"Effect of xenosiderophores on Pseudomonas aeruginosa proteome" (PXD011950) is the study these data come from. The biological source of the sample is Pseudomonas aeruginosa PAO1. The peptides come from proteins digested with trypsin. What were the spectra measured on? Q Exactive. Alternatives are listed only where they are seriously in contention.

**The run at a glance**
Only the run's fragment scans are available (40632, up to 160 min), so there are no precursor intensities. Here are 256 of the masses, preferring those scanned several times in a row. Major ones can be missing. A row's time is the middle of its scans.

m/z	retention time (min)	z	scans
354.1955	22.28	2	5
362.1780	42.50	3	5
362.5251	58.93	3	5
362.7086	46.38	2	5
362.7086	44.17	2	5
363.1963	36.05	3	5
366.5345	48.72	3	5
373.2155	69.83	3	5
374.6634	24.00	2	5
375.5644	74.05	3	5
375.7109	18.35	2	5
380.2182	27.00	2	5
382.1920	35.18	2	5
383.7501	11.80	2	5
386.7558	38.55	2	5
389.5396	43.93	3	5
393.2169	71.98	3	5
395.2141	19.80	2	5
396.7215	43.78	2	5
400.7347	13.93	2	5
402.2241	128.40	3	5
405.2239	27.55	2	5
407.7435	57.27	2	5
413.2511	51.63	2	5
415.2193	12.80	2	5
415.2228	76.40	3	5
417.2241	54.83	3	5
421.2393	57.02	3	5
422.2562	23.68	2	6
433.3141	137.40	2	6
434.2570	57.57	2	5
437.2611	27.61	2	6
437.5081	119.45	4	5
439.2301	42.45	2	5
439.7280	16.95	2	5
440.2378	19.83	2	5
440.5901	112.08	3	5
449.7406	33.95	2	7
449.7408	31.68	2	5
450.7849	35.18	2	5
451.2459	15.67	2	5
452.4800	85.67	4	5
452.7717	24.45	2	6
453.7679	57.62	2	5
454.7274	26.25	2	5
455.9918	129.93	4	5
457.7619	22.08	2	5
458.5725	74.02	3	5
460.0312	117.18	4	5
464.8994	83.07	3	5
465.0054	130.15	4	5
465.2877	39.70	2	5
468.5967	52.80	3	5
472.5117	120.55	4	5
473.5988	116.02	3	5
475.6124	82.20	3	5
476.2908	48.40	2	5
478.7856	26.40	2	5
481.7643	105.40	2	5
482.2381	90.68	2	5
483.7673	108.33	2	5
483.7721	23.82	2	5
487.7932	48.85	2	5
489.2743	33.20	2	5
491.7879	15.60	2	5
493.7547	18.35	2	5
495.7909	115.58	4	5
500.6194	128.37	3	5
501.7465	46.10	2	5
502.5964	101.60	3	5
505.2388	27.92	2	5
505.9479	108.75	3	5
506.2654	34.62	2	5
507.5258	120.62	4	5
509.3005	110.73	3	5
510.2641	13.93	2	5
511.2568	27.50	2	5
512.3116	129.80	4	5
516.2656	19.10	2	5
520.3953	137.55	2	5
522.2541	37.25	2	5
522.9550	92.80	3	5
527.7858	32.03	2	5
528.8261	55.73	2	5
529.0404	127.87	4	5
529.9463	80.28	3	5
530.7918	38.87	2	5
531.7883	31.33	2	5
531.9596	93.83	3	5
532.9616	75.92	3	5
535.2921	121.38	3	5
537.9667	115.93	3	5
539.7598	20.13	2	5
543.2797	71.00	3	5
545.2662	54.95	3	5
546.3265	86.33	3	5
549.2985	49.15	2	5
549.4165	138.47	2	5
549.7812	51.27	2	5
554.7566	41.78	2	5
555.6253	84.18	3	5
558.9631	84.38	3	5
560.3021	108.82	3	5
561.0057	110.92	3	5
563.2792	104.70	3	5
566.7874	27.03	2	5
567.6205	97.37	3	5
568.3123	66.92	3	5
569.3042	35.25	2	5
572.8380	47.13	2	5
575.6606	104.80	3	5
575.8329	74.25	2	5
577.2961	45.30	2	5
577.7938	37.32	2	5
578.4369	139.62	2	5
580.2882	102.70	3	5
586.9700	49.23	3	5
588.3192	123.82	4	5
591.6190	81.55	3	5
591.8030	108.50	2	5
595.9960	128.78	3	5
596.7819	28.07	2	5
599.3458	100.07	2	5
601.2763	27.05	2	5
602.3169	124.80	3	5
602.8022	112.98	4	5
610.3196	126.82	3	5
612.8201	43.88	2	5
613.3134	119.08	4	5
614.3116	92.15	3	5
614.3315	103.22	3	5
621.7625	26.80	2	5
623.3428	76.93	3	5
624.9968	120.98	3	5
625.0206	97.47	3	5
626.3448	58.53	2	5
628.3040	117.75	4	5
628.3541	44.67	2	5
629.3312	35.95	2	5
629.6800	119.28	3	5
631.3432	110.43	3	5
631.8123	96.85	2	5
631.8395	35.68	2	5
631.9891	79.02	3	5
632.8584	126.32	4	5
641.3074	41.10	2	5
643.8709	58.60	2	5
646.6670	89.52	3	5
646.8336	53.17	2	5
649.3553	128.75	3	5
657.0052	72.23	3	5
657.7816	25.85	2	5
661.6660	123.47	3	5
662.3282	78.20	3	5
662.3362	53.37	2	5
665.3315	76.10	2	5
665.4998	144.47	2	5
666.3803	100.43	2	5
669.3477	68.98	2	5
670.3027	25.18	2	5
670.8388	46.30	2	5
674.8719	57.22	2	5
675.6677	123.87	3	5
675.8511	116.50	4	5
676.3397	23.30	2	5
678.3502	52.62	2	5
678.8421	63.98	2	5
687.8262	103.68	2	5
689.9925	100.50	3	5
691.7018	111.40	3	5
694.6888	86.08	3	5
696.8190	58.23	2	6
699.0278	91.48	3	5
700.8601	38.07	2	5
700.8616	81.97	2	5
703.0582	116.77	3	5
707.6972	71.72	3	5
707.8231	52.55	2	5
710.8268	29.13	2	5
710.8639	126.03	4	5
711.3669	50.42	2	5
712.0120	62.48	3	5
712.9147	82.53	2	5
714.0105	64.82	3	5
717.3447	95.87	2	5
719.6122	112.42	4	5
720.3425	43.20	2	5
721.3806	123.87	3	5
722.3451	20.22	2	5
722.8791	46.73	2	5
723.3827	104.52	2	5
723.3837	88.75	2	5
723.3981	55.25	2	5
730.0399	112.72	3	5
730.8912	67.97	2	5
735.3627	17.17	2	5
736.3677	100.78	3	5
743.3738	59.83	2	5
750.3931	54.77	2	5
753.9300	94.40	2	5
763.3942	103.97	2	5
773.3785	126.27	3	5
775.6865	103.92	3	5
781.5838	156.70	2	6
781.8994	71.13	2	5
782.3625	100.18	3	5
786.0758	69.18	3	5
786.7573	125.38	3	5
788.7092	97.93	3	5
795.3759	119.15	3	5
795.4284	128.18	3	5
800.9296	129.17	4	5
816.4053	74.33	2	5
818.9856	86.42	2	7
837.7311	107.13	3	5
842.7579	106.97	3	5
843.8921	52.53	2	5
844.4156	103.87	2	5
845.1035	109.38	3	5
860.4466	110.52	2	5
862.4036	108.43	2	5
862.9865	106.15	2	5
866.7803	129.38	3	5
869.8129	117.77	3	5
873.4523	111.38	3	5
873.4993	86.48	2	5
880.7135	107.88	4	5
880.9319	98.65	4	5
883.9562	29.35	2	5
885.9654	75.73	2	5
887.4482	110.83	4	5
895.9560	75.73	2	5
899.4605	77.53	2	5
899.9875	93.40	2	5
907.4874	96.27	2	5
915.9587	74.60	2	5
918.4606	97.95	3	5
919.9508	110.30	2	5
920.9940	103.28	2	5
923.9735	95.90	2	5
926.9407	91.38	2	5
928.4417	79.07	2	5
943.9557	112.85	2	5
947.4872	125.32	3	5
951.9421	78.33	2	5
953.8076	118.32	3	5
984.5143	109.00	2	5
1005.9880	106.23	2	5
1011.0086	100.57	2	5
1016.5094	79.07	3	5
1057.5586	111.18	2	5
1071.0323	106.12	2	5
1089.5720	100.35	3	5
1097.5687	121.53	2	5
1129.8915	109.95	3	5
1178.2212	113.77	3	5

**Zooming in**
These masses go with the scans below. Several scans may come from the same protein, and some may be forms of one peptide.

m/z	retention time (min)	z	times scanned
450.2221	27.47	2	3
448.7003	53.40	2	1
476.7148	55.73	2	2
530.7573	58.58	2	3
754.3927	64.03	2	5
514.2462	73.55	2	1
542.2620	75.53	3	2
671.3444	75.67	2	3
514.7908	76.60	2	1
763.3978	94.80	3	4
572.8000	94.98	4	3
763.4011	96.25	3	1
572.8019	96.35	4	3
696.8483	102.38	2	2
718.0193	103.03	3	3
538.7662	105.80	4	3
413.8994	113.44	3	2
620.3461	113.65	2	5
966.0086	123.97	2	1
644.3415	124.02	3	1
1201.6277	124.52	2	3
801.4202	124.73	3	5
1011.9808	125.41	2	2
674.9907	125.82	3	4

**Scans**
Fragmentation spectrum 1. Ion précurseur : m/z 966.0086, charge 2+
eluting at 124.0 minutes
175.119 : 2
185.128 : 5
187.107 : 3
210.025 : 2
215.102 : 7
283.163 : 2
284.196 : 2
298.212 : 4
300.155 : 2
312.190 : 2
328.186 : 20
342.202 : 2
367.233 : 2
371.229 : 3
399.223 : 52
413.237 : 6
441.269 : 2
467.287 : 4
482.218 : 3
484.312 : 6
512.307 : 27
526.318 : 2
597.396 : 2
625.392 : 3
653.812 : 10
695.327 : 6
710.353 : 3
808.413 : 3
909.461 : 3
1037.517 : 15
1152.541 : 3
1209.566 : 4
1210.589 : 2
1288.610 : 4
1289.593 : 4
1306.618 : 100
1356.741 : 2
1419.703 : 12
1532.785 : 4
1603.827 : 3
Plausible peptides: {"DVIALLPGDGATLGGVFC[+57.0215]R": 0.99}
Assignments: {"y1": 175.119, "y3": 482.218, "y6": 695.327, "y7": 808.413, "y8": 909.461, "y10": 1037.517, "y11": 1152.541, "y12": 1209.566, "y13": 1306.618, "y13 2+": 653.812, "y14": 1419.703, "y14 2+": 710.353, "y15": 1532.785, "y16": 1603.827, "b2": 215.102, "b3": 328.186, "b4": 399.223, "b5": 512.307, "b6": 625.392, "y13-H2O": 1288.610, "y13-NH3": 1289.593, "a2": 187.107, "a4": 371.229, "a5": 484.312, "a6": 597.396, "int(IA)": 185.128, "int(VIA)": 284.196, "int(IAL)": 298.212}

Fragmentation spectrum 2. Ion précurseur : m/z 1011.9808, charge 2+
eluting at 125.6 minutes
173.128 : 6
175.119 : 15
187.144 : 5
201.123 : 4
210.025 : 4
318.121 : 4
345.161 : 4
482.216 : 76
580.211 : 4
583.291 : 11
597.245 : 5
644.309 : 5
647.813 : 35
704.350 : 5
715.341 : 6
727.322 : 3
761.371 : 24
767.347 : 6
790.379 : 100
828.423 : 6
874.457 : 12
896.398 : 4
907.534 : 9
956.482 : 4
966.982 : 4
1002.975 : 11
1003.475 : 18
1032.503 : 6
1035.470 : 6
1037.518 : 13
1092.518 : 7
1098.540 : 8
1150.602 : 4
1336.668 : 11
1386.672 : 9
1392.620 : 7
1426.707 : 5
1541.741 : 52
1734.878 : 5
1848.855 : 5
Plausible peptides: {"SLQDGIDEIREAVDFC[+57.0215]R": 0.99}
Assignments: {"y1": 175.119, "y3": 482.216, "y4": 597.245, "y6": 767.347, "y7": 896.398, "y9 2+": 583.291, "y10 2+": 647.813, "y13 2+": 790.379, "b2": 201.123, "b13": 1426.707, "b14": 1541.741, "b16": 1848.855, "y2-NH3": 318.121, "y8-NH3": 1035.470, "y11-NH3": 1392.620, "a2": 173.128, "p-H2O 2+": 1002.975, "p-NH3 2+": 1003.475}

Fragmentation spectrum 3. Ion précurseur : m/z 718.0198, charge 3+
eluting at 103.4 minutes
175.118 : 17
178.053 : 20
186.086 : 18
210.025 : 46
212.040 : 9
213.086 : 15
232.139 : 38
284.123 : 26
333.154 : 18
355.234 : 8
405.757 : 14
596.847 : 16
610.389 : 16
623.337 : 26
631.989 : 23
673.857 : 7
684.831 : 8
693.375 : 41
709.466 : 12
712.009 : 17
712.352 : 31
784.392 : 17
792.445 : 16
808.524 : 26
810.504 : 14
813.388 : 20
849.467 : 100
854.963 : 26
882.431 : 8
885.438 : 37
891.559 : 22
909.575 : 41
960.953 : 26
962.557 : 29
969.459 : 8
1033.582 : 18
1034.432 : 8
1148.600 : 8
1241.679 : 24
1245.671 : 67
Plausible peptides: {"EELRGPTGERNELFYEGR": 0.60}
Assignments: {"y1": 175.118, "y2": 232.139, "y6": 784.392, "y16 3+": 631.989, "b9": 969.459, "b12 2+": 684.831, "b16 2+": 960.953, "y15-NH3 2+": 882.431, "p-H2O 3+": 712.009}

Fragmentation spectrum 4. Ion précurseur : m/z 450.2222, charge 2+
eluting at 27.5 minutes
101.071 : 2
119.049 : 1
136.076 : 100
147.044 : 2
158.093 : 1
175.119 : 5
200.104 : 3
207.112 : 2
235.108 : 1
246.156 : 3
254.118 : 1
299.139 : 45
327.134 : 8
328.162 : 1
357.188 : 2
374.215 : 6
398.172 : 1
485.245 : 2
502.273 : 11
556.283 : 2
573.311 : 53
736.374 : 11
Plausible peptides: {"YYAQQAR": 0.99}
Assignments: {"y1": 175.119, "y2": 246.156, "y3": 374.215, "y4": 502.273, "y5": 573.311, "y6": 736.374, "b2": 327.134, "b3": 398.172, "y1-NH3": 158.093, "y3-NH3": 357.188, "y4-NH3": 485.245, "y5-NH3": 556.283, "a2": 299.139, "int(AQ)": 200.104, "int(YA-CO)": 207.112, "int(YA)": 235.108, "int(AQQ)": 328.162, "imm(Q)": 101.071, "imm(Y)": 136.076}

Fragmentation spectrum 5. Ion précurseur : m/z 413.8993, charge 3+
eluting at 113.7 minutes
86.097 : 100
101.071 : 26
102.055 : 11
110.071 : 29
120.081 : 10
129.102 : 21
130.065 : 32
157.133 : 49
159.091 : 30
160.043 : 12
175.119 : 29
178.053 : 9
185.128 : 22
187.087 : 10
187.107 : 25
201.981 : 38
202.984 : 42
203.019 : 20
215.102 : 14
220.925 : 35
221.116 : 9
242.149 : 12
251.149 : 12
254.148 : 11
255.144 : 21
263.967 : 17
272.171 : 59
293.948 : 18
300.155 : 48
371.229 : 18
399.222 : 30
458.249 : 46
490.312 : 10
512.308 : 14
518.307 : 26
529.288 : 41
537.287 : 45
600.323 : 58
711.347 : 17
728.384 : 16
Plausible peptides: {"ALDVLQAAWPR": 0.99}
Assignments: {"y1": 175.119, "y2": 272.171, "y3": 458.249, "y4": 529.288, "y5": 600.323, "y6": 728.384, "b2": 185.128, "b3": 300.155, "b4": 399.222, "b5": 512.308, "y2-NH3": 255.144, "y3-NH3 2+": 221.116, "a2": 157.133, "a4": 371.229, "int(DV-CO)": 187.107, "int(DV)": 215.102, "int(LQ)": 242.149, "imm(L/I)": 86.097, "imm(Q)": 101.071, "imm(W)": 159.091}

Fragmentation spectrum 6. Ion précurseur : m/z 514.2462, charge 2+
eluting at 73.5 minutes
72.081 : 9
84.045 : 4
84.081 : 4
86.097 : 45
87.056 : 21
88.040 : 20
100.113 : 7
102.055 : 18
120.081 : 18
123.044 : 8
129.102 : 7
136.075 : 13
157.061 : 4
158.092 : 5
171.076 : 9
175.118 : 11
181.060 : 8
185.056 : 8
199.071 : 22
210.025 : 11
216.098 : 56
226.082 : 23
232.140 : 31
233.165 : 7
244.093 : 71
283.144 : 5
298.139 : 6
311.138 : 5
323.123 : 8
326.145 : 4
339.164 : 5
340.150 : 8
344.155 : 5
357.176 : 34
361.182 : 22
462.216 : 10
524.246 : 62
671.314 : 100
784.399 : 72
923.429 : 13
Plausible peptides: {"NELFYEGR": 0.99}
Assignments: {"y1": 175.118, "y2": 232.140, "y3": 361.182, "y4": 524.246, "y5": 671.314, "y6": 784.399, "b2": 244.093, "b3": 357.176, "y1-NH3": 158.092, "y3-NH3": 344.155, "b2-H2O": 226.082, "b3-H2O": 339.164, "b3-NH3": 340.150, "a1": 87.056, "a2": 216.098, "int(FY-CO)": 283.144, "int(FY)": 311.138, "imm(E-H2O)": 84.045, "imm(L/I)": 86.097, "imm(E)": 102.055, "imm(F)": 120.081, "imm(Y)": 136.075}

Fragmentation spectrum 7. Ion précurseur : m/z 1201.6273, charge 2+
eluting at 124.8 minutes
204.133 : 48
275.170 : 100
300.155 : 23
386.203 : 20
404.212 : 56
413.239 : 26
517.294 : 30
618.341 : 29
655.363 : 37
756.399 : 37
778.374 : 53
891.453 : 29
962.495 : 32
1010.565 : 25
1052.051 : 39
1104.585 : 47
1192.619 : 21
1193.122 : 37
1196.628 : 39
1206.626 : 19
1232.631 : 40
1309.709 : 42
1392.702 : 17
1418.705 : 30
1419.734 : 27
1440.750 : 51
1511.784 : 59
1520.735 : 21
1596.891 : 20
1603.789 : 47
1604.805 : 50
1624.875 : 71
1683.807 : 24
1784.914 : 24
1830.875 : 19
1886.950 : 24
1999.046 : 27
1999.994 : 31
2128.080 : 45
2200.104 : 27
Plausible peptides: {"LADLLEAQRGELMALC[+57.0215]TLEAGK": 0.99}
Assignments: {"y2": 204.133, "y3": 275.170, "y4": 404.212, "y5": 517.294, "y6": 618.341, "y7": 778.374, "y8": 891.453, "y9": 962.495, "y11": 1206.626, "y13": 1392.702, "y19 2+": 1052.051, "b3": 300.155, "b4": 413.239, "b6": 655.363, "b9": 1010.565, "b11": 1196.628, "b12": 1309.709, "b13": 1440.750, "b14": 1511.784, "b14 2+": 756.399, "b15": 1624.875, "b16": 1784.914, "b18": 1999.046, "b19": 2128.080, "y4-H2O": 386.203, "y20-H2O": 2200.104, "p-H2O 2+": 1192.619, "p-NH3 2+": 1193.122}

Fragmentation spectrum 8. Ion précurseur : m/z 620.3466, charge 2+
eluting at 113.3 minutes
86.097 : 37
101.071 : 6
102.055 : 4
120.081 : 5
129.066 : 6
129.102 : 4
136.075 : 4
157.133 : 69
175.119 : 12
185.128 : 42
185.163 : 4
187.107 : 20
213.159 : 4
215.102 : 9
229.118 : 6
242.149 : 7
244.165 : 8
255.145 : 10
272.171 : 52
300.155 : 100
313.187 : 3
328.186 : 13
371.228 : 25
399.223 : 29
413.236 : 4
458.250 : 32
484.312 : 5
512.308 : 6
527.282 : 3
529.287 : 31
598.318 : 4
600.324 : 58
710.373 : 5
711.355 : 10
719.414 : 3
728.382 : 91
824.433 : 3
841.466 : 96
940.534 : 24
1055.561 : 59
The same neutral mass as scan 5, at another charge and at about the same time. The peaks in common include scan 5's b4, b5, y1, y2, y3, y4, y5 and y6.
Plausible peptides: {"ALDVLQAAWPR": 0.99}
Assignments: {"y1": 175.119, "y2": 272.171, "y3": 458.250, "y4": 529.287, "y5": 600.324, "y6": 728.382, "y7": 841.466, "y8": 940.534, "y9": 1055.561, "b2": 185.128, "b3": 300.155, "b4": 399.223, "b5": 512.308, "y2-NH3": 255.145, "y6-NH3": 711.355, "y7-NH3": 824.433, "a2": 157.133, "a4": 371.228, "a5": 484.312, "int(VL-CO)": 185.163, "int(DV-CO)": 187.107, "int(VL)": 213.159, "int(DV)": 215.102, "int(LD)": 229.118, "int(LQ)": 242.149, "int(LQA)": 313.187, "int(LDV)": 328.186, "imm(L/I)": 86.097, "imm(Q)": 101.071}

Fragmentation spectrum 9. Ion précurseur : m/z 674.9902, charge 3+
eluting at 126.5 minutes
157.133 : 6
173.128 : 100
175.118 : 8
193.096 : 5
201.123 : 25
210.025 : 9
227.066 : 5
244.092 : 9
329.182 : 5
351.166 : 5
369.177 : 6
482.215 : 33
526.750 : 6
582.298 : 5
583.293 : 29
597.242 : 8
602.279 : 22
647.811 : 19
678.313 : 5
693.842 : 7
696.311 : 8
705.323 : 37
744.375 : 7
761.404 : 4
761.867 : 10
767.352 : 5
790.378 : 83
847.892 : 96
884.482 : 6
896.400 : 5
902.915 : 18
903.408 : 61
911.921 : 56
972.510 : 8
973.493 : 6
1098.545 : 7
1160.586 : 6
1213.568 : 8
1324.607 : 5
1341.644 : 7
The same neutral mass as scan 2, at another charge. The peaks in common include that scan's b2, y1, y3, y4, y6, y9 2+, y10 2+ and y13 2+.
Plausible peptides: {"SLQDGIDEIREAVDFC[+57.0215]R": 0.99}
Assignments: {"y1": 175.118, "y3": 482.215, "y4": 597.242, "y5": 696.311, "y6": 767.352, "y8 2+": 526.750, "y9 2+": 583.293, "y10 2+": 647.811, "y11 2+": 705.323, "y12 2+": 761.867, "y13 2+": 790.378, "y14 2+": 847.892, "y15 2+": 911.921, "b2": 201.123, "b3": 329.182, "y15-H2O 2+": 902.915, "y15-NH3 2+": 903.408, "a2": 173.128, "int(QD)": 244.092}

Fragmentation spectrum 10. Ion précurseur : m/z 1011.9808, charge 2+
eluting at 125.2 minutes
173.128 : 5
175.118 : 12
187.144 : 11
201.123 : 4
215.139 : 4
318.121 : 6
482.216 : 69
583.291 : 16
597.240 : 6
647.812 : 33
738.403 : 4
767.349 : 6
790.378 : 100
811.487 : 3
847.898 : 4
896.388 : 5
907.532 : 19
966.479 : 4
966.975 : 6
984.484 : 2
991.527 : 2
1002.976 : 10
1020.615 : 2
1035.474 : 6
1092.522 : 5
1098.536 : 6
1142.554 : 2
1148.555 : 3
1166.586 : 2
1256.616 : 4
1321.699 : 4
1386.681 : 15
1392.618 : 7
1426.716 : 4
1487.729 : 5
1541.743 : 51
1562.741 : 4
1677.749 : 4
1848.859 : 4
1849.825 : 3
The same precursor as scan 2 and at about the same time. Shared peaks include that scan's y1, y3, y4, y6, y7, y9 2+, y10 2+ and y13 2+.
Plausible peptides: {"SLQDGIDEIREAVDFC[+57.0215]R": 0.99}
Assignments: {"y1": 175.118, "y3": 482.216, "y4": 597.240, "y6": 767.349, "y7": 896.388, "y9 2+": 583.291, "y10 2+": 647.812, "y13 2+": 790.378, "y14 2+": 847.898, "b2": 201.123, "b11": 1256.616, "b13": 1426.716, "b14": 1541.743, "y2-NH3": 318.121, "y8-NH3": 1035.474, "y9-NH3": 1148.555, "y11-NH3": 1392.618, "y14-NH3": 1677.749, "a2": 173.128, "p-H2O 2+": 1002.976}

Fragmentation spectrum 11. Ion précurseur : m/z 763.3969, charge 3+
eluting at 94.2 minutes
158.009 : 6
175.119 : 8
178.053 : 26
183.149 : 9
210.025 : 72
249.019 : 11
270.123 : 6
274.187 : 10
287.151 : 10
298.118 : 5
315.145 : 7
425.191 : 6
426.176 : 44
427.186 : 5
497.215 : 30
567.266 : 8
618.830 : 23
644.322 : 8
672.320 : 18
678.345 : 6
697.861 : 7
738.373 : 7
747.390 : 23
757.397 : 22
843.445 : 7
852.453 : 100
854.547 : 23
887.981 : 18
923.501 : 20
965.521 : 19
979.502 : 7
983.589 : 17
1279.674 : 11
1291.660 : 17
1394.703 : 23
Plausible peptides: {"QWQAAPIVN[+0.9840]GEKLSGPAHEVR": 0.98}
Assignments: {"y1": 175.119, "y2": 274.187, "y9": 965.521, "y12": 1279.674, "y13": 1394.703, "y13 2+": 697.861, "y14 2+": 747.390, "y16 2+": 852.453, "y17 2+": 887.981, "y18 2+": 923.501, "b2": 315.145, "y14-H2O 2+": 738.373, "y16-H2O 2+": 843.445, "b2-NH3": 298.118, "b3-H2O": 425.191, "b3-NH3": 426.176, "b4-NH3": 497.215, "b5-H2O": 567.266, "a2": 287.151, "p-H2O 3+": 757.397}

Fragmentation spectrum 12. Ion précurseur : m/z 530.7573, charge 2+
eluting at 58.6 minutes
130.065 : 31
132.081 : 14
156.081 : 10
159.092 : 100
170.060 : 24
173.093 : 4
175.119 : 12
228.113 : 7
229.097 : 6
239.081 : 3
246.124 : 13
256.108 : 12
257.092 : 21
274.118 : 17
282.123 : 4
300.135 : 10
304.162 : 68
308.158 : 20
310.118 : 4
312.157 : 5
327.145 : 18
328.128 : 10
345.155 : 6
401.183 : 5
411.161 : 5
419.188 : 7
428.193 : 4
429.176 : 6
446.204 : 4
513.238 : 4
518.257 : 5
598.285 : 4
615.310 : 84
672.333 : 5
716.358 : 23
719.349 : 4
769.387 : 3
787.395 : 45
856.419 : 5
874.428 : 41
Plausible peptides: {"WSATPVDER": 0.99}
Assignments: {"y1": 175.119, "y2": 304.162, "y3": 419.188, "y4": 518.257, "y5": 615.310, "y5 2+": 308.158, "y6": 716.358, "y7": 787.395, "y8": 874.428, "b2": 274.118, "b3": 345.155, "b4": 446.204, "y5-NH3": 598.285, "y7-H2O": 769.387, "y8-H2O": 856.419, "b2-H2O": 256.108, "b3-H2O": 327.145, "b4-H2O": 428.193, "a2": 246.124, "int(AT)": 173.093, "int(PVD)": 312.157, "imm(W)": 159.092}

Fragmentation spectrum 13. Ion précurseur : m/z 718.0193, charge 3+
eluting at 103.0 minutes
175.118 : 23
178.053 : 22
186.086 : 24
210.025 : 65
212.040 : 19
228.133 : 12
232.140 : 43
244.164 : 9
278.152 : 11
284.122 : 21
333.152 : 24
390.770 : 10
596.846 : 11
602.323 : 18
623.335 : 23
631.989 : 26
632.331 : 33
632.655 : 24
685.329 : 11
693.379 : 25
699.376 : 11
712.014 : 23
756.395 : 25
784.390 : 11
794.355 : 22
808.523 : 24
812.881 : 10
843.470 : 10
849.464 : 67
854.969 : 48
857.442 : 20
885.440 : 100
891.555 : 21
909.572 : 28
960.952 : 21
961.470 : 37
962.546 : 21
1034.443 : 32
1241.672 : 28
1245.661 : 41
Compared with scan 6, this peptide measures about 1124.56 Da heavier. The peaks in common include that scan's y1, y2 and y6.
Plausible peptides: {"EELRGPTGERNELFYEGR": 0.90}
Assignments: {"y1": 175.118, "y2": 232.140, "y6": 784.390, "y11 2+": 685.329, "y14 2+": 812.881, "y16 3+": 631.989, "b16 2+": 960.952, "p-H2O 3+": 712.014}

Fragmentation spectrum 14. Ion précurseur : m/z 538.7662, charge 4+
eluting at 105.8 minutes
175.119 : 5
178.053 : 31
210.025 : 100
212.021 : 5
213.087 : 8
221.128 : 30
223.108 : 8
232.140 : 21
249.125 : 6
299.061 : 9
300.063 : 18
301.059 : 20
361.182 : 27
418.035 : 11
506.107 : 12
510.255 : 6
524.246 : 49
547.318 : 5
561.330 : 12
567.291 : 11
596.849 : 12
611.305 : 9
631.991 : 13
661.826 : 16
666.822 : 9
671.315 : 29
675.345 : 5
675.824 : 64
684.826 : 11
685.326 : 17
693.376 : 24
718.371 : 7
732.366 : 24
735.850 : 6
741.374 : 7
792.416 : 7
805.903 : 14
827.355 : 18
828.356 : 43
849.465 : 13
Same neutral mass as scan 13, in a different charge state, but 3 min later. The peaks in common include scan 13's y1, y2, y11 2+ and y16 3+.
Plausible peptides: {"EELRGPTGERNELFYEGR": 0.99}
Assignments: {"y1": 175.119, "y2": 232.140, "y3": 361.182, "y4": 524.246, "y5": 671.315, "y11 2+": 685.326, "y12 2+": 735.850, "y16 3+": 631.991, "b12 2+": 684.826, "b13 2+": 741.374, "b5-H2O": 567.291, "b11-H2O 2+": 611.305, "b12-H2O 2+": 675.824, "b13-H2O 2+": 732.366, "b14-H2O 2+": 805.903}

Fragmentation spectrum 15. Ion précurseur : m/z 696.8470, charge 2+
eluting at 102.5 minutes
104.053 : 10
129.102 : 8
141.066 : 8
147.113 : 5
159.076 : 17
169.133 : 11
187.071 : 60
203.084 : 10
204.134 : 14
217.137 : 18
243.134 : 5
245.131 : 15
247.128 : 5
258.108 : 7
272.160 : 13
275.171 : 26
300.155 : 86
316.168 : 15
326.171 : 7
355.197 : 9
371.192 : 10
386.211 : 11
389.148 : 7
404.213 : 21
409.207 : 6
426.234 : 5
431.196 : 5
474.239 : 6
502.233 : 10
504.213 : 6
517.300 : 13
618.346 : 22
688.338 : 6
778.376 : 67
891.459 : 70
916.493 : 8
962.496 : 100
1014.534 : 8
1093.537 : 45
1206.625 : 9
Relative to scan 7, this peptide measures about 1009.56 Da lighter. Shared peaks include that scan's y3, y4, y5, y6, y7, y8, y9 and y11. Moved by the same mass: that scan's b11 to 187.071 (b2 here), b12 to 300.155 (b3 here), b13 to 431.196 (b4 here), b14 to 502.233 (b5 here).
Plausible peptides: {"GELMALC[+57.0215]TLEAGK": 0.99}
Assignments: {"y1": 147.113, "y2": 204.134, "y3": 275.171, "y4": 404.213, "y5": 517.300, "y6": 618.346, "y7": 778.376, "y8": 891.459, "y9": 962.496, "y10": 1093.537, "y11": 1206.625, "b2": 187.071, "b3": 300.155, "b4": 431.196, "b5": 502.233, "y1-H2O": 129.102, "a2": 159.076, "a3": 272.160, "a5": 474.239, "p-NH3 2+": 688.338, "int(MA)": 203.084, "int(LM-CO)": 217.137, "int(EL)": 243.134, "int(LM)": 245.131, "int(EAG)": 258.108, "int(LMA)": 316.168, "int(LEAG)": 371.192, "int(C[+57.0215]TLE)": 504.213, "imm(M)": 104.053}

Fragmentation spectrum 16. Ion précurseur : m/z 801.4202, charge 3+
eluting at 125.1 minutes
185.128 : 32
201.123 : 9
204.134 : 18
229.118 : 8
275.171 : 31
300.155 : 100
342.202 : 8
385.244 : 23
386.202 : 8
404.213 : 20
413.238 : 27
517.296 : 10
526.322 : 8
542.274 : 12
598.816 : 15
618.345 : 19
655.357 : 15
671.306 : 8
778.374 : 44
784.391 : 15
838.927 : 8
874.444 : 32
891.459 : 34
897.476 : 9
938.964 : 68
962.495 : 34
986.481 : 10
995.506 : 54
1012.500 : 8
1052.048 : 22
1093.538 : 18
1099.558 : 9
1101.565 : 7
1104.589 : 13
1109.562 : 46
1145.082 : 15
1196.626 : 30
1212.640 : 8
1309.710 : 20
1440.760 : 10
The same neutral mass as scan 7, at another charge and at about the same time. The peaks in common include scan 7's y3, y4, y5, y6, y7, y8, y9 and y19 2+.
Plausible peptides: {"LADLLEAQRGELMALC[+57.0215]TLEAGK": 0.99}
Assignments: {"y2": 204.134, "y3": 275.171, "y4": 404.213, "y5": 517.296, "y6": 618.345, "y7": 778.374, "y8": 891.459, "y9": 962.495, "y10": 1093.538, "y15 2+": 838.927, "y16 2+": 874.444, "y17 2+": 938.964, "y18 2+": 995.506, "y19 2+": 1052.048, "y20 2+": 1109.562, "y21 2+": 1145.082, "b2": 185.128, "b3": 300.155, "b4": 413.238, "b5": 526.322, "b11": 1196.626, "b11 2+": 598.816, "b12": 1309.710, "b13": 1440.760, "y4-H2O": 386.202, "a4": 385.244, "int(DL-CO)": 201.123, "int(DL)": 229.118, "int(DLL)": 342.202}

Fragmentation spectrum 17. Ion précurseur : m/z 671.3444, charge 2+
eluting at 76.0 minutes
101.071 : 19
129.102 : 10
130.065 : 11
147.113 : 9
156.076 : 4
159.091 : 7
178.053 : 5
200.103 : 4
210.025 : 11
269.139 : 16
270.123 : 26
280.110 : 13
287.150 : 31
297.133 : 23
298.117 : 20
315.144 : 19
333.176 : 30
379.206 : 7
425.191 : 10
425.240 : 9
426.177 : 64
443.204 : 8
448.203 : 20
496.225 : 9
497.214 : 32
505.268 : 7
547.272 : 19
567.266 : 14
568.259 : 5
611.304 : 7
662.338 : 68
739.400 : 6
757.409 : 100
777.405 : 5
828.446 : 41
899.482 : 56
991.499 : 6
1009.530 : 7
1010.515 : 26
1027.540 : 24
Against scan 11, the neutral mass is about 946.49 Da lighter. Shared peaks include scan 11's b2. Moved by the same mass, divided by the ion's charge: scan 11's y12 to 333.176 (y3 here), y13 to 448.203 (y4 here), y16 2+ to 379.206 (y7 2+ here).
Plausible peptides: {"QWQAAPIVN[+0.9840]GEK": 0.99}
Assignments: {"y1": 147.113, "y3": 333.176, "y4": 448.203, "y5": 547.272, "y7": 757.409, "y7 2+": 379.206, "y8": 828.446, "y9": 899.482, "y10": 1027.540, "b2": 315.144, "b3": 443.204, "y1-H2O": 129.102, "y7-H2O": 739.400, "y10-NH3": 1010.515, "y10-H2O 2+": 505.268, "b2-H2O": 297.133, "b2-NH3": 298.117, "b3-H2O": 425.191, "b3-NH3": 426.177, "b4-H2O": 496.225, "b4-NH3": 497.214, "b5-H2O": 567.266, "b7-H2O": 777.405, "b9-H2O": 991.499, "a1": 101.071, "a2": 287.150, "p-H2O 2+": 662.338, "int(QA)": 200.103, "int(PIVN[+0.9840])": 425.240, "int(PIVN[+0.9840]GE)": 611.304, "imm(W)": 159.091}

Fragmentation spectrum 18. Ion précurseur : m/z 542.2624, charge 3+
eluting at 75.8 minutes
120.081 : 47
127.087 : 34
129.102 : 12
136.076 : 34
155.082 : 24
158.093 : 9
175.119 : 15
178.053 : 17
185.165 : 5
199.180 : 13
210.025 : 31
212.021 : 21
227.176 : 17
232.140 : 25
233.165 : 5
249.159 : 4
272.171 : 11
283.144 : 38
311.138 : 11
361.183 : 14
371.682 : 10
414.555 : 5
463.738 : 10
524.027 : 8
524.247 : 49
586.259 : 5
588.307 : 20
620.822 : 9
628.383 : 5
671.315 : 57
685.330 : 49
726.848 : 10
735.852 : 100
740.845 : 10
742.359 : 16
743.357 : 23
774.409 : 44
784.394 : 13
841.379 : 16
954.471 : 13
Against scan 14, the neutral mass is about 527.27 Da lighter. Shared peaks include that scan's y1, y2, y3, y4, y5, y11 2+ and y12 2+.
Plausible peptides: {"GPTGERNELFYEGR": 0.99}
Assignments: {"y1": 175.119, "y2": 232.140, "y3": 361.183, "y4": 524.247, "y5": 671.315, "y6": 784.394, "y11 2+": 685.330, "y12 2+": 735.852, "b2": 155.082, "b8": 841.379, "b9": 954.471, "y1-NH3": 158.093, "y12-H2O 2+": 726.848, "a2": 127.087, "int(FY-CO)": 283.144, "int(FY)": 311.138, "imm(F)": 120.081, "imm(Y)": 136.076}

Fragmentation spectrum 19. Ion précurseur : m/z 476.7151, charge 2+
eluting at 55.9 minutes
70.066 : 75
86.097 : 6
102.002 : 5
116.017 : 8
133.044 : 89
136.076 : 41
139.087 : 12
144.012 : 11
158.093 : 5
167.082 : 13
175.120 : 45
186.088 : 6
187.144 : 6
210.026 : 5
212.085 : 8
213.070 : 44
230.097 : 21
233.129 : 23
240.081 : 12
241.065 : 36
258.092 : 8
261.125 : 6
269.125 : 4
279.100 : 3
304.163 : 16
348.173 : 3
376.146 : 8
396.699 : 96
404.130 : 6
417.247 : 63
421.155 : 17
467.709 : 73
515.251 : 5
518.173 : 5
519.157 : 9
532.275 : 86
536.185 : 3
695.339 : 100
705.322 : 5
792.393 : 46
Plausible peptides: {"C[+57.0215]PYDLER": 0.99}
Assignments: {"y1": 175.120, "y2": 304.163, "y3": 417.247, "y4": 532.275, "y5": 695.339, "y5 2+": 348.173, "y6": 792.393, "y6 2+": 396.699, "b2": 258.092, "b3": 421.155, "b4": 536.185, "y1-NH3": 158.093, "y4-NH3": 515.251, "b2-H2O": 240.081, "b4-H2O": 518.173, "a1": 133.044, "a2": 230.097, "p-H2O 2+": 467.709, "int(PY-CO)": 233.129, "int(PY)": 261.125, "int(YD)": 279.100, "imm(P)": 70.066, "imm(L/I)": 86.097, "imm(Y)": 136.076}

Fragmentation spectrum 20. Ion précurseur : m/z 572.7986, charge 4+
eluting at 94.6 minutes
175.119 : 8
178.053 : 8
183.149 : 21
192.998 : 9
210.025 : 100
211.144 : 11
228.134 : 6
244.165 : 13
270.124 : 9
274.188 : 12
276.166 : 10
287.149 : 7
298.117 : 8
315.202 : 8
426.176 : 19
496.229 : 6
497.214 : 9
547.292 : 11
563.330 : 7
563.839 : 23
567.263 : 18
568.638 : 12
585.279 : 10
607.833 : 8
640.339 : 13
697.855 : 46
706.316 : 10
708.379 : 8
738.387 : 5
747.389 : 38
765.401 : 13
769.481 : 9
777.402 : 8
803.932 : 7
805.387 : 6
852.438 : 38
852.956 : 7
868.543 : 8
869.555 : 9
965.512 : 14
Same neutral mass as scan 11, at another charge and at about the same time. Recurring here: scan 11's y1, y2, y9, y13 2+ and y14 2+.
Plausible peptides: {"QWQAAPIVN[+0.9840]GEKLSGPAHEVR": 0.99}
Assignments: {"y1": 175.119, "y2": 274.188, "y6": 708.379, "y7": 765.401, "y8": 852.438, "y9": 965.512, "y12 2+": 640.339, "y13 2+": 697.855, "y14 2+": 747.389, "y15 2+": 803.932, "y16 3+": 568.638, "b5": 585.279, "y14-H2O 2+": 738.387, "b2-NH3": 298.117, "b3-NH3": 426.176, "b4-H2O": 496.229, "b4-NH3": 497.214, "b5-H2O": 567.263, "b7-H2O": 777.402, "a2": 287.149, "int(PI-CO)": 183.149, "int(PI)": 211.144}

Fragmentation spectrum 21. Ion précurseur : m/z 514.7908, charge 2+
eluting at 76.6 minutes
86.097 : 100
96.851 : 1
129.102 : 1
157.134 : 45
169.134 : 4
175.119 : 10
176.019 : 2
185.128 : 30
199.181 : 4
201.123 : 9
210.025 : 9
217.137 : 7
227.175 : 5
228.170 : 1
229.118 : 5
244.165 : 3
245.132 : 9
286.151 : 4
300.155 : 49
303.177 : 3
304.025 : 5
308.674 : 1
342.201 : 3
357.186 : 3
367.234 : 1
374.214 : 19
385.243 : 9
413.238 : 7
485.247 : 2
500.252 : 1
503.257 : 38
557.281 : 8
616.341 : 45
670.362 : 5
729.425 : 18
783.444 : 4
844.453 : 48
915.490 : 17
Relative to scan 16, this peptide measures about 1373.67 Da lighter. The peaks in common include that scan's b2, b3 and b4. Moved by the same mass, divided by the ion's charge: that scan's y18 2+ to 308.674 (y5 2+ here).
Plausible peptides: {"LADLLEAQR": 0.99}
Assignments: {"y1": 175.119, "y2": 303.177, "y3": 374.214, "y4": 503.257, "y5": 616.341, "y5 2+": 308.674, "y6": 729.425, "y7": 844.453, "y8": 915.490, "b2": 185.128, "b3": 300.155, "b4": 413.238, "y2-NH3": 286.151, "y3-NH3": 357.186, "y4-H2O": 485.247, "a2": 157.134, "a4": 385.243, "int(LL-CO)": 199.181, "int(DL-CO)": 201.123, "int(LL)": 227.175, "int(DL)": 229.118, "int(DLL)": 342.201, "imm(L/I)": 86.097}

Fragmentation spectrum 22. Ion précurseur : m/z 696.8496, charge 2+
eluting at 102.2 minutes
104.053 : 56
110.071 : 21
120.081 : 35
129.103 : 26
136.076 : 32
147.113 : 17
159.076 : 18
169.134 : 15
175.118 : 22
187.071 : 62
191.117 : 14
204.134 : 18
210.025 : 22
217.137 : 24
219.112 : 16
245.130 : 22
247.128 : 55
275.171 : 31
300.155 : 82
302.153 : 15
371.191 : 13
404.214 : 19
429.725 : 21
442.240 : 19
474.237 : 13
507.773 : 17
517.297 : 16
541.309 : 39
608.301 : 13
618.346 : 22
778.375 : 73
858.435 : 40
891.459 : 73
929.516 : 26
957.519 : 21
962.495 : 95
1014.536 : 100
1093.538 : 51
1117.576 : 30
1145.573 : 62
Same precursor as scan 15 and at about the same time. The peaks in common include that scan's y3, y4, y5, y6, y7, y8, y9 and y10.
Plausible peptides: {"GELMALC[+57.0215]TLEAGK": 0.99}
Assignments: {"y1": 147.113, "y2": 204.134, "y3": 275.171, "y4": 404.214, "y5": 517.297, "y6": 618.346, "y7": 778.375, "y8": 891.459, "y9": 962.495, "y10": 1093.538, "b2": 187.071, "b3": 300.155, "y1-H2O": 129.103, "a2": 159.076, "int(LM-CO)": 217.137, "int(LM)": 245.130, "int(LEAG)": 371.191, "imm(M)": 104.053}

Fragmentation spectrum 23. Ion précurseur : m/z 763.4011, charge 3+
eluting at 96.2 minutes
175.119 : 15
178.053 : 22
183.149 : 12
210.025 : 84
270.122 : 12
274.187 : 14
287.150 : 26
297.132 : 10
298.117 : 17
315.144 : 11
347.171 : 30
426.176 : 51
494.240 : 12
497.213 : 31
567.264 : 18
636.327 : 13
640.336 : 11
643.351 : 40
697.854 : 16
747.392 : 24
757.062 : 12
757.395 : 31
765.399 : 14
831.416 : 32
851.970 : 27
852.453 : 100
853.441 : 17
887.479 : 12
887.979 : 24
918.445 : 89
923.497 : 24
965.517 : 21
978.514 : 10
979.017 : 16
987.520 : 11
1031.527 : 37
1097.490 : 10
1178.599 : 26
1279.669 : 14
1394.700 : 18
The same precursor as scan 11, but 2 min later. The peaks in common include that scan's y9, y12, y13, y13 2+, y14 2+, y16 2+, y17 2+ and y18 2+.
Plausible peptides: {"QWQAAPIVN[+0.9840]GEKLSGPAHEVR": 0.99}
Assignments: {"y1": 175.119, "y2": 274.187, "y7": 765.399, "y9": 965.517, "y12": 1279.669, "y12 2+": 640.336, "y13": 1394.700, "y13 2+": 697.854, "y14 2+": 747.392, "y16 2+": 852.453, "y17 2+": 887.979, "y18 2+": 923.497, "y19 2+": 987.520, "b2": 315.144, "y19-H2O 2+": 978.514, "y19-NH3 2+": 979.017, "b2-H2O": 297.132, "b2-NH3": 298.117, "b3-NH3": 426.176, "b4-NH3": 497.213, "b5-H2O": 567.264, "a2": 287.150, "p-H2O 3+": 757.395}

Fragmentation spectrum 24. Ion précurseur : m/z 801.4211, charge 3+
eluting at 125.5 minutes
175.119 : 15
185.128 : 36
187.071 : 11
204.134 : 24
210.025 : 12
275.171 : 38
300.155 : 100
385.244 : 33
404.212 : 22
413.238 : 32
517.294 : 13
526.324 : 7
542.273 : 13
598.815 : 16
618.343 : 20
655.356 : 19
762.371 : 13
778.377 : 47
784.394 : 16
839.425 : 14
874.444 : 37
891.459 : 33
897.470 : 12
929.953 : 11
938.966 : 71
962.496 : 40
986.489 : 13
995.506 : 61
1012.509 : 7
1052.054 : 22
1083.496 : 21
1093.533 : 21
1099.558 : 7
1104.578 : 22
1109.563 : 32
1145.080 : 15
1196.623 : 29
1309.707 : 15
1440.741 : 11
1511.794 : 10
The same neutral mass as scan 7, in a different charge state. Recurring here: scan 7's y3, y4, y5, y6, y7, y8, y9 and y19 2+.
Plausible peptides: {"LADLLEAQRGELMALC[+57.0215]TLEAGK": 0.99}
Assignments: {"y2": 204.134, "y3": 275.171, "y4": 404.212, "y5": 517.294, "y6": 618.343, "y7": 778.377, "y8": 891.459, "y9": 962.496, "y10": 1093.533, "y16 2+": 874.444, "y17 2+": 938.966, "y18 2+": 995.506, "y19 2+": 1052.054, "y20 2+": 1109.563, "y21 2+": 1145.080, "b2": 185.128, "b3": 300.155, "b4": 413.238, "b5": 526.324, "b11": 1196.623, "b11 2+": 598.815, "b12": 1309.707, "b13": 1440.741, "b14": 1511.794, "y17-H2O 2+": 929.953, "a4": 385.244, "int(AD)": 187.071}

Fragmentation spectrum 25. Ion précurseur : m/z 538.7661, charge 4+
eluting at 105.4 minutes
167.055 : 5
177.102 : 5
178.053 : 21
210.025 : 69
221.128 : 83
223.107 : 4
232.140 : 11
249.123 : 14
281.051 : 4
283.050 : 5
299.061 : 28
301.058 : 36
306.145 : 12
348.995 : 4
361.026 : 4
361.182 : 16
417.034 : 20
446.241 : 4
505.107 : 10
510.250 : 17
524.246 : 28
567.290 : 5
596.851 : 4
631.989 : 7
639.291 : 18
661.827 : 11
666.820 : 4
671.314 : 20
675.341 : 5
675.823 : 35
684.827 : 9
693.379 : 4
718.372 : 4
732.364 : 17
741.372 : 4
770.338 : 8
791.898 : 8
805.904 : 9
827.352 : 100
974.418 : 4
Same precursor as scan 14 and at about the same time. Shared peaks include scan 14's b12 2+, b13 2+, y2, y3, y4, y5 and y16 3+.
Plausible peptides: {"EELRGPTGERNELFYEGR": 0.90}
Assignments: {"y2": 232.140, "y3": 361.182, "y4": 524.246, "y5": 671.314, "y16 3+": 631.989, "b12 2+": 684.827, "b13 2+": 741.372, "b5-H2O": 567.290, "b12-H2O 2+": 675.823, "b13-H2O 2+": 732.364, "b14-H2O 2+": 805.904}

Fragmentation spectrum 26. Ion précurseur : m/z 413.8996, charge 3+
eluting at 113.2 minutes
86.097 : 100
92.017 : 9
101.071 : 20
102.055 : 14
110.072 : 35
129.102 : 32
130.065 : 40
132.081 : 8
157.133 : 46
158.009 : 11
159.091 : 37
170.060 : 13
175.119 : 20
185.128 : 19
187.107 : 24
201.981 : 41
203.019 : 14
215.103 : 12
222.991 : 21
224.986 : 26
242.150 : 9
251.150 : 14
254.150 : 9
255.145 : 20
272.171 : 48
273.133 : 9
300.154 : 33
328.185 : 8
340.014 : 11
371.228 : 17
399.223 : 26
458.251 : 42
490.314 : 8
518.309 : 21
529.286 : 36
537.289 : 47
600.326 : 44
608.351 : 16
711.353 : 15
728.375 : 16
The same precursor as scan 5. Recurring here: that scan's b3, b4, y1, y2, y3, y4, y5 and y6.
Plausible peptides: {"ALDVLQAAWPR": 0.99}
Assignments: {"y1": 175.119, "y2": 272.171, "y3": 458.251, "y4": 529.286, "y5": 600.326, "y6": 728.375, "b2": 185.128, "b3": 300.154, "b4": 399.223, "y2-NH3": 255.145, "y6-NH3": 711.353, "a2": 157.133, "a4": 371.228, "int(DV-CO)": 187.107, "int(DV)": 215.103, "int(LQ)": 242.150, "int(LDV)": 328.185, "imm(L/I)": 86.097, "imm(Q)": 101.071, "imm(W)": 159.091}

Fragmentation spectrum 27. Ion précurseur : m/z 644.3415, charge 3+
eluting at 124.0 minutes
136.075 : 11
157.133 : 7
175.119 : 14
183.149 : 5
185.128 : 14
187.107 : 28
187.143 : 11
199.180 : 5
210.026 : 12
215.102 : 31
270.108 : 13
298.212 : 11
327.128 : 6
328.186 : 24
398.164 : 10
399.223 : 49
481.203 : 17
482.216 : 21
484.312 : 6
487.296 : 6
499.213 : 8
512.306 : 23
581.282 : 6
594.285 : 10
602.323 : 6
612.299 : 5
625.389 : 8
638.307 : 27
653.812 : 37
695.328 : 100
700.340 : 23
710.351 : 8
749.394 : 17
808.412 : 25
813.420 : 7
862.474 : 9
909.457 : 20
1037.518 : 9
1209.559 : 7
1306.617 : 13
Same neutral mass as scan 1, in a different charge state and at about the same time. Recurring here: that scan's y6, y7, y8, y10, y12, y13, y13 2+ and y14 2+.
Plausible peptides: {"DVIALLPGDGATLGGVFC[+57.0215]R": 0.99}
Assignments: {"y1": 175.119, "y3": 482.216, "y4": 581.282, "y5": 638.307, "y6": 695.328, "y7": 808.412, "y8": 909.457, "y10": 1037.518, "y12": 1209.559, "y13": 1306.617, "y13 2+": 653.812, "y14 2+": 710.351, "b2": 215.102, "b3": 328.186, "b4": 399.223, "b5": 512.306, "b6": 625.389, "a2": 187.107, "a5": 484.312, "int(IA-CO)": 157.133, "int(IA)": 185.128, "int(PGD)": 270.108, "int(IAL)": 298.212, "int(PGDG)": 327.128, "int(PGDGA)": 398.164, "int(PGDGAT)": 499.213}
Probable co-eluting peptide: AAGLSGEVEQQLFDALQR/3 at m/z 644.67, with y4 487.296, y5 602.323, y6 749.394, y7 862.474

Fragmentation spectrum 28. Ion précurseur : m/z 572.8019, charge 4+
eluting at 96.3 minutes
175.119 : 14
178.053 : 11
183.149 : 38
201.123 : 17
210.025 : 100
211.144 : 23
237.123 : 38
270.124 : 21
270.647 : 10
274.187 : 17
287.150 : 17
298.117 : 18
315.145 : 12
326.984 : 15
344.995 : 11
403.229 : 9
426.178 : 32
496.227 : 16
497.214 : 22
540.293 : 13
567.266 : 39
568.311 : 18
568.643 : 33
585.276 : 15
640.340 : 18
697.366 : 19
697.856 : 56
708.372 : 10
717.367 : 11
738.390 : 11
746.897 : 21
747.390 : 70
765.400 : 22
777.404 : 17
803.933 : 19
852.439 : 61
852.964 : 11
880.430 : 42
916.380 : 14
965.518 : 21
The same neutral mass as scan 23, in a different charge state and at about the same time. The peaks in common include scan 23's b2, y1, y2, y7, y9, y12 2+, y13 2+ and y14 2+.
Plausible peptides: {"QWQAAPIVN[+0.9840]GEKLSGPAHEVR": 0.98}
Assignments: {"y1": 175.119, "y2": 274.187, "y3": 403.229, "y4": 540.293, "y4 2+": 270.647, "y6": 708.372, "y7": 765.400, "y8": 852.439, "y9": 965.518, "y12 2+": 640.340, "y13 2+": 697.856, "y14 2+": 747.390, "y15 2+": 803.933, "y16 3+": 568.643, "b2": 315.145, "b5": 585.276, "y14-H2O 2+": 738.390, "b2-NH3": 298.117, "b3-NH3": 426.178, "b4-H2O": 496.227, "b4-NH3": 497.214, "b5-H2O": 567.266, "b7-H2O": 777.404, "a2": 287.150, "int(PI-CO)": 183.149, "int(LS)": 201.123, "int(PI)": 211.144}

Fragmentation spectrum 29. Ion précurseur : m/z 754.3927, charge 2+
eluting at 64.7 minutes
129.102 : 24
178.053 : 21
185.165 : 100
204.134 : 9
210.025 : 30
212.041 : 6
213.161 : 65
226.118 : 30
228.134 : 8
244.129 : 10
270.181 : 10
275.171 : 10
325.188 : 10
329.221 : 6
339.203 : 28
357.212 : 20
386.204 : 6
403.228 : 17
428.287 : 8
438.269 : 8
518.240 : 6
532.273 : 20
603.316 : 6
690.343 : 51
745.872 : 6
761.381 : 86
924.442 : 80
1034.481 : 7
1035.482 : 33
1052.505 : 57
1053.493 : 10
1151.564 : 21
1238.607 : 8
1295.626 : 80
Plausible peptides: {"LVGSVQYASAEQAGK": 0.99}
Assignments: {"y2": 204.134, "y3": 275.171, "y4": 403.228, "y5": 532.273, "y6": 603.316, "y7": 690.343, "y8": 761.381, "y9": 924.442, "y10": 1052.505, "y11": 1151.564, "y12": 1238.607, "y13": 1295.626, "b2": 213.161, "b3": 270.181, "b4": 357.212, "y1-H2O": 129.102, "y4-NH3": 386.204, "y10-H2O": 1034.481, "y10-NH3": 1035.482, "y10-NH3 2+": 518.240, "b4-H2O": 339.203, "b5-H2O": 438.269, "a2": 185.165, "a4": 329.221, "p-NH3 2+": 745.872, "int(VGS-H2O)": 226.118, "int(VQ)": 228.134, "int(VGS)": 244.129}

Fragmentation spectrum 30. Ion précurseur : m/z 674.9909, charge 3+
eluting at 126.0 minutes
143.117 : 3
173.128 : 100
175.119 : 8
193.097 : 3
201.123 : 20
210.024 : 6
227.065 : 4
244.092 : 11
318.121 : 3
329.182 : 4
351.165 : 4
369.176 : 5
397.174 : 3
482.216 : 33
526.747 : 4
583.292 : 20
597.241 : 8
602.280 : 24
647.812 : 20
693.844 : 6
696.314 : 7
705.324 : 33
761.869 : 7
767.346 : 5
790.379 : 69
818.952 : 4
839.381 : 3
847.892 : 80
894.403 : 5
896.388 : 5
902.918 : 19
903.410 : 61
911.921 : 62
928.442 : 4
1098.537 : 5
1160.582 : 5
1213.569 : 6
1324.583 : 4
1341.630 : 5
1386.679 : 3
Same precursor as scan 9 and at about the same time. The peaks in common include scan 9's y8 2+, y9 2+, y10 2+, y11 2+, y12 2+, y13 2+, y14 2+ and y15 2+.
Plausible peptides: {"SLQDGIDEIREAVDFC[+57.0215]R": 0.99}
Assignments: {"y1": 175.119, "y3": 482.216, "y4": 597.241, "y5": 696.314, "y6": 767.346, "y7": 896.388, "y8 2+": 526.747, "y9 2+": 583.292, "y10 2+": 647.812, "y11 2+": 705.324, "y12 2+": 761.869, "y13 2+": 790.379, "y14 2+": 847.892, "y15 2+": 911.921, "b2": 201.123, "b3": 329.182, "y2-NH3": 318.121, "y14-NH3 2+": 839.381, "y15-H2O 2+": 902.918, "y15-NH3 2+": 903.410, "a2": 173.128, "int(QD)": 244.092}

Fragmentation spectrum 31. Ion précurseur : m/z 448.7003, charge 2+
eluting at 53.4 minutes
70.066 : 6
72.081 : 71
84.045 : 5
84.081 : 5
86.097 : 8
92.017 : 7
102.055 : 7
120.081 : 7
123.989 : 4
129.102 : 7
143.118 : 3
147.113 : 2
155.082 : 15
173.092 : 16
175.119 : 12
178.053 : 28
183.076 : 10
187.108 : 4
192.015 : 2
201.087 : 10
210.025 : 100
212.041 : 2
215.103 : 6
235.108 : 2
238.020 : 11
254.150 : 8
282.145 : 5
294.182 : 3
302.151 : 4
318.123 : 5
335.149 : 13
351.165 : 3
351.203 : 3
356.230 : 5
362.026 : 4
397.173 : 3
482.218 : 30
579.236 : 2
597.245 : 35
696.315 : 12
Compared with scan 2, the neutral mass is about 1126.56 Da lighter. Shared peaks include that scan's y1, y3 and y4.
Plausible peptides: {"EAVDFC[+57.0215]R": 0.99}
Assignments: {"y1": 175.119, "y2": 335.149, "y3": 482.218, "y4": 597.245, "y5": 696.315, "b2": 201.087, "y2-NH3": 318.123, "y4-H2O": 579.236, "b2-H2O": 183.076, "b3-H2O": 282.145, "b4-H2O": 397.173, "a1": 102.055, "a2": 173.092, "int(VD-CO)": 187.108, "int(VD)": 215.103, "imm(V)": 72.081, "imm(E-H2O)": 84.045, "imm(F)": 120.081}

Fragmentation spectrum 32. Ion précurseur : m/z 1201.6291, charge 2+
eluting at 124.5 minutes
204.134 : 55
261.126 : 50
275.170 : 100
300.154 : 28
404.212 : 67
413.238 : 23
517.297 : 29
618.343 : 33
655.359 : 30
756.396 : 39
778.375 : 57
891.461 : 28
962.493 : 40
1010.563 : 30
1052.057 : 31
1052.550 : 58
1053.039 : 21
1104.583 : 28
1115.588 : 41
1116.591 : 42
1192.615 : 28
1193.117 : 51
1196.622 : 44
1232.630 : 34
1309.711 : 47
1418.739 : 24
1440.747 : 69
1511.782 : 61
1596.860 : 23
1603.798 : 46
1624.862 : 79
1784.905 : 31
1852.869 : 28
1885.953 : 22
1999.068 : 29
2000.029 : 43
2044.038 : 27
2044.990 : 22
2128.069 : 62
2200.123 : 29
Same neutral mass as scan 24, at another charge. The peaks in common include scan 24's y3, y4, y5, y6, y7, y8, y9 and y19 2+.
Plausible peptides: {"LADLLEAQRGELMALC[+57.0215]TLEAGK": 0.99}
Assignments: {"y2": 204.134, "y3": 275.170, "y4": 404.212, "y5": 517.297, "y6": 618.343, "y7": 778.375, "y8": 891.461, "y9": 962.493, "y19 2+": 1052.057, "b3": 300.154, "b4": 413.238, "b6": 655.359, "b9": 1010.563, "b11": 1196.622, "b12": 1309.711, "b13": 1440.747, "b14": 1511.782, "b14 2+": 756.396, "b15": 1624.862, "b16": 1784.905, "b17": 1885.953, "b19": 2128.069, "y20-H2O": 2200.123, "p-H2O 2+": 1192.615, "p-NH3 2+": 1193.117, "y19 2+ isotope": 1052.550}

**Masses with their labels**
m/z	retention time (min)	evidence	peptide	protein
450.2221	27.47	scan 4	YYAQQAR	putA
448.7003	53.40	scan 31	EAVDFC[+57.0215]R	putA
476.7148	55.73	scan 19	C[+57.0215]PYDLER	putA
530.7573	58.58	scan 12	WSATPVDER	putA
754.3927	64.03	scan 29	LVGSVQYASAEQAGK	putA
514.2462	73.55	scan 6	NELFYEGR	putA
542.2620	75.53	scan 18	GPTGERNELFYEGR	putA
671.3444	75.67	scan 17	QWQAAPIVN[+0.9840]GEK	putA
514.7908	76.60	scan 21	LADLLEAQR	putA
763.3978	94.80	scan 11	QWQAAPIVN[+0.9840]GEKLSGPAHEVR	putA
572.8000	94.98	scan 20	QWQAAPIVN[+0.9840]GEKLSGPAHEVR	putA
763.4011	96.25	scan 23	QWQAAPIVN[+0.9840]GEKLSGPAHEVR	putA
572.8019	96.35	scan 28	QWQAAPIVN[+0.9840]GEKLSGPAHEVR	putA
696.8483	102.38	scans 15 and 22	GELMALC[+57.0215]TLEAGK	putA
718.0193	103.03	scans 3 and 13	EELRGPTGERNELFYEGR	putA
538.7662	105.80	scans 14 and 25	EELRGPTGERNELFYEGR	putA
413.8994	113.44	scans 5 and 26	ALDVLQAAWPR	putA
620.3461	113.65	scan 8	ALDVLQAAWPR	putA
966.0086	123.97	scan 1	DVIALLPGDGATLGGVFC[+57.0215]R	putA
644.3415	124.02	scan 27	DVIALLPGDGATLGGVFC[+57.0215]R	putA
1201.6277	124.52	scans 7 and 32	LADLLEAQRGELMALC[+57.0215]TLEAGK	putA
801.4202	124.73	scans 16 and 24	LADLLEAQRGELMALC[+57.0215]TLEAGK	putA
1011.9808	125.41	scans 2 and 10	SLQDGIDEIREAVDFC[+57.0215]R	putA
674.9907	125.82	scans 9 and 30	SLQDGIDEIREAVDFC[+57.0215]R	putA

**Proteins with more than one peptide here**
- Scans 1, 2, 4, 5, 6, 7, 8, 9, 10, 11, 12, 13, 14, 15, 16, 17, 18, 19, 20, 21, 22, 23, 24, 25, 26, 27, 28, 29, 30, 31 and 32: 16 peptides of Bifunctional protein PutA (putA, Q9I5F6). These scans cover residues 566-628, 635-680, 686-703 and 760-778 of its 1060 residues. Scan 3 may belong here too.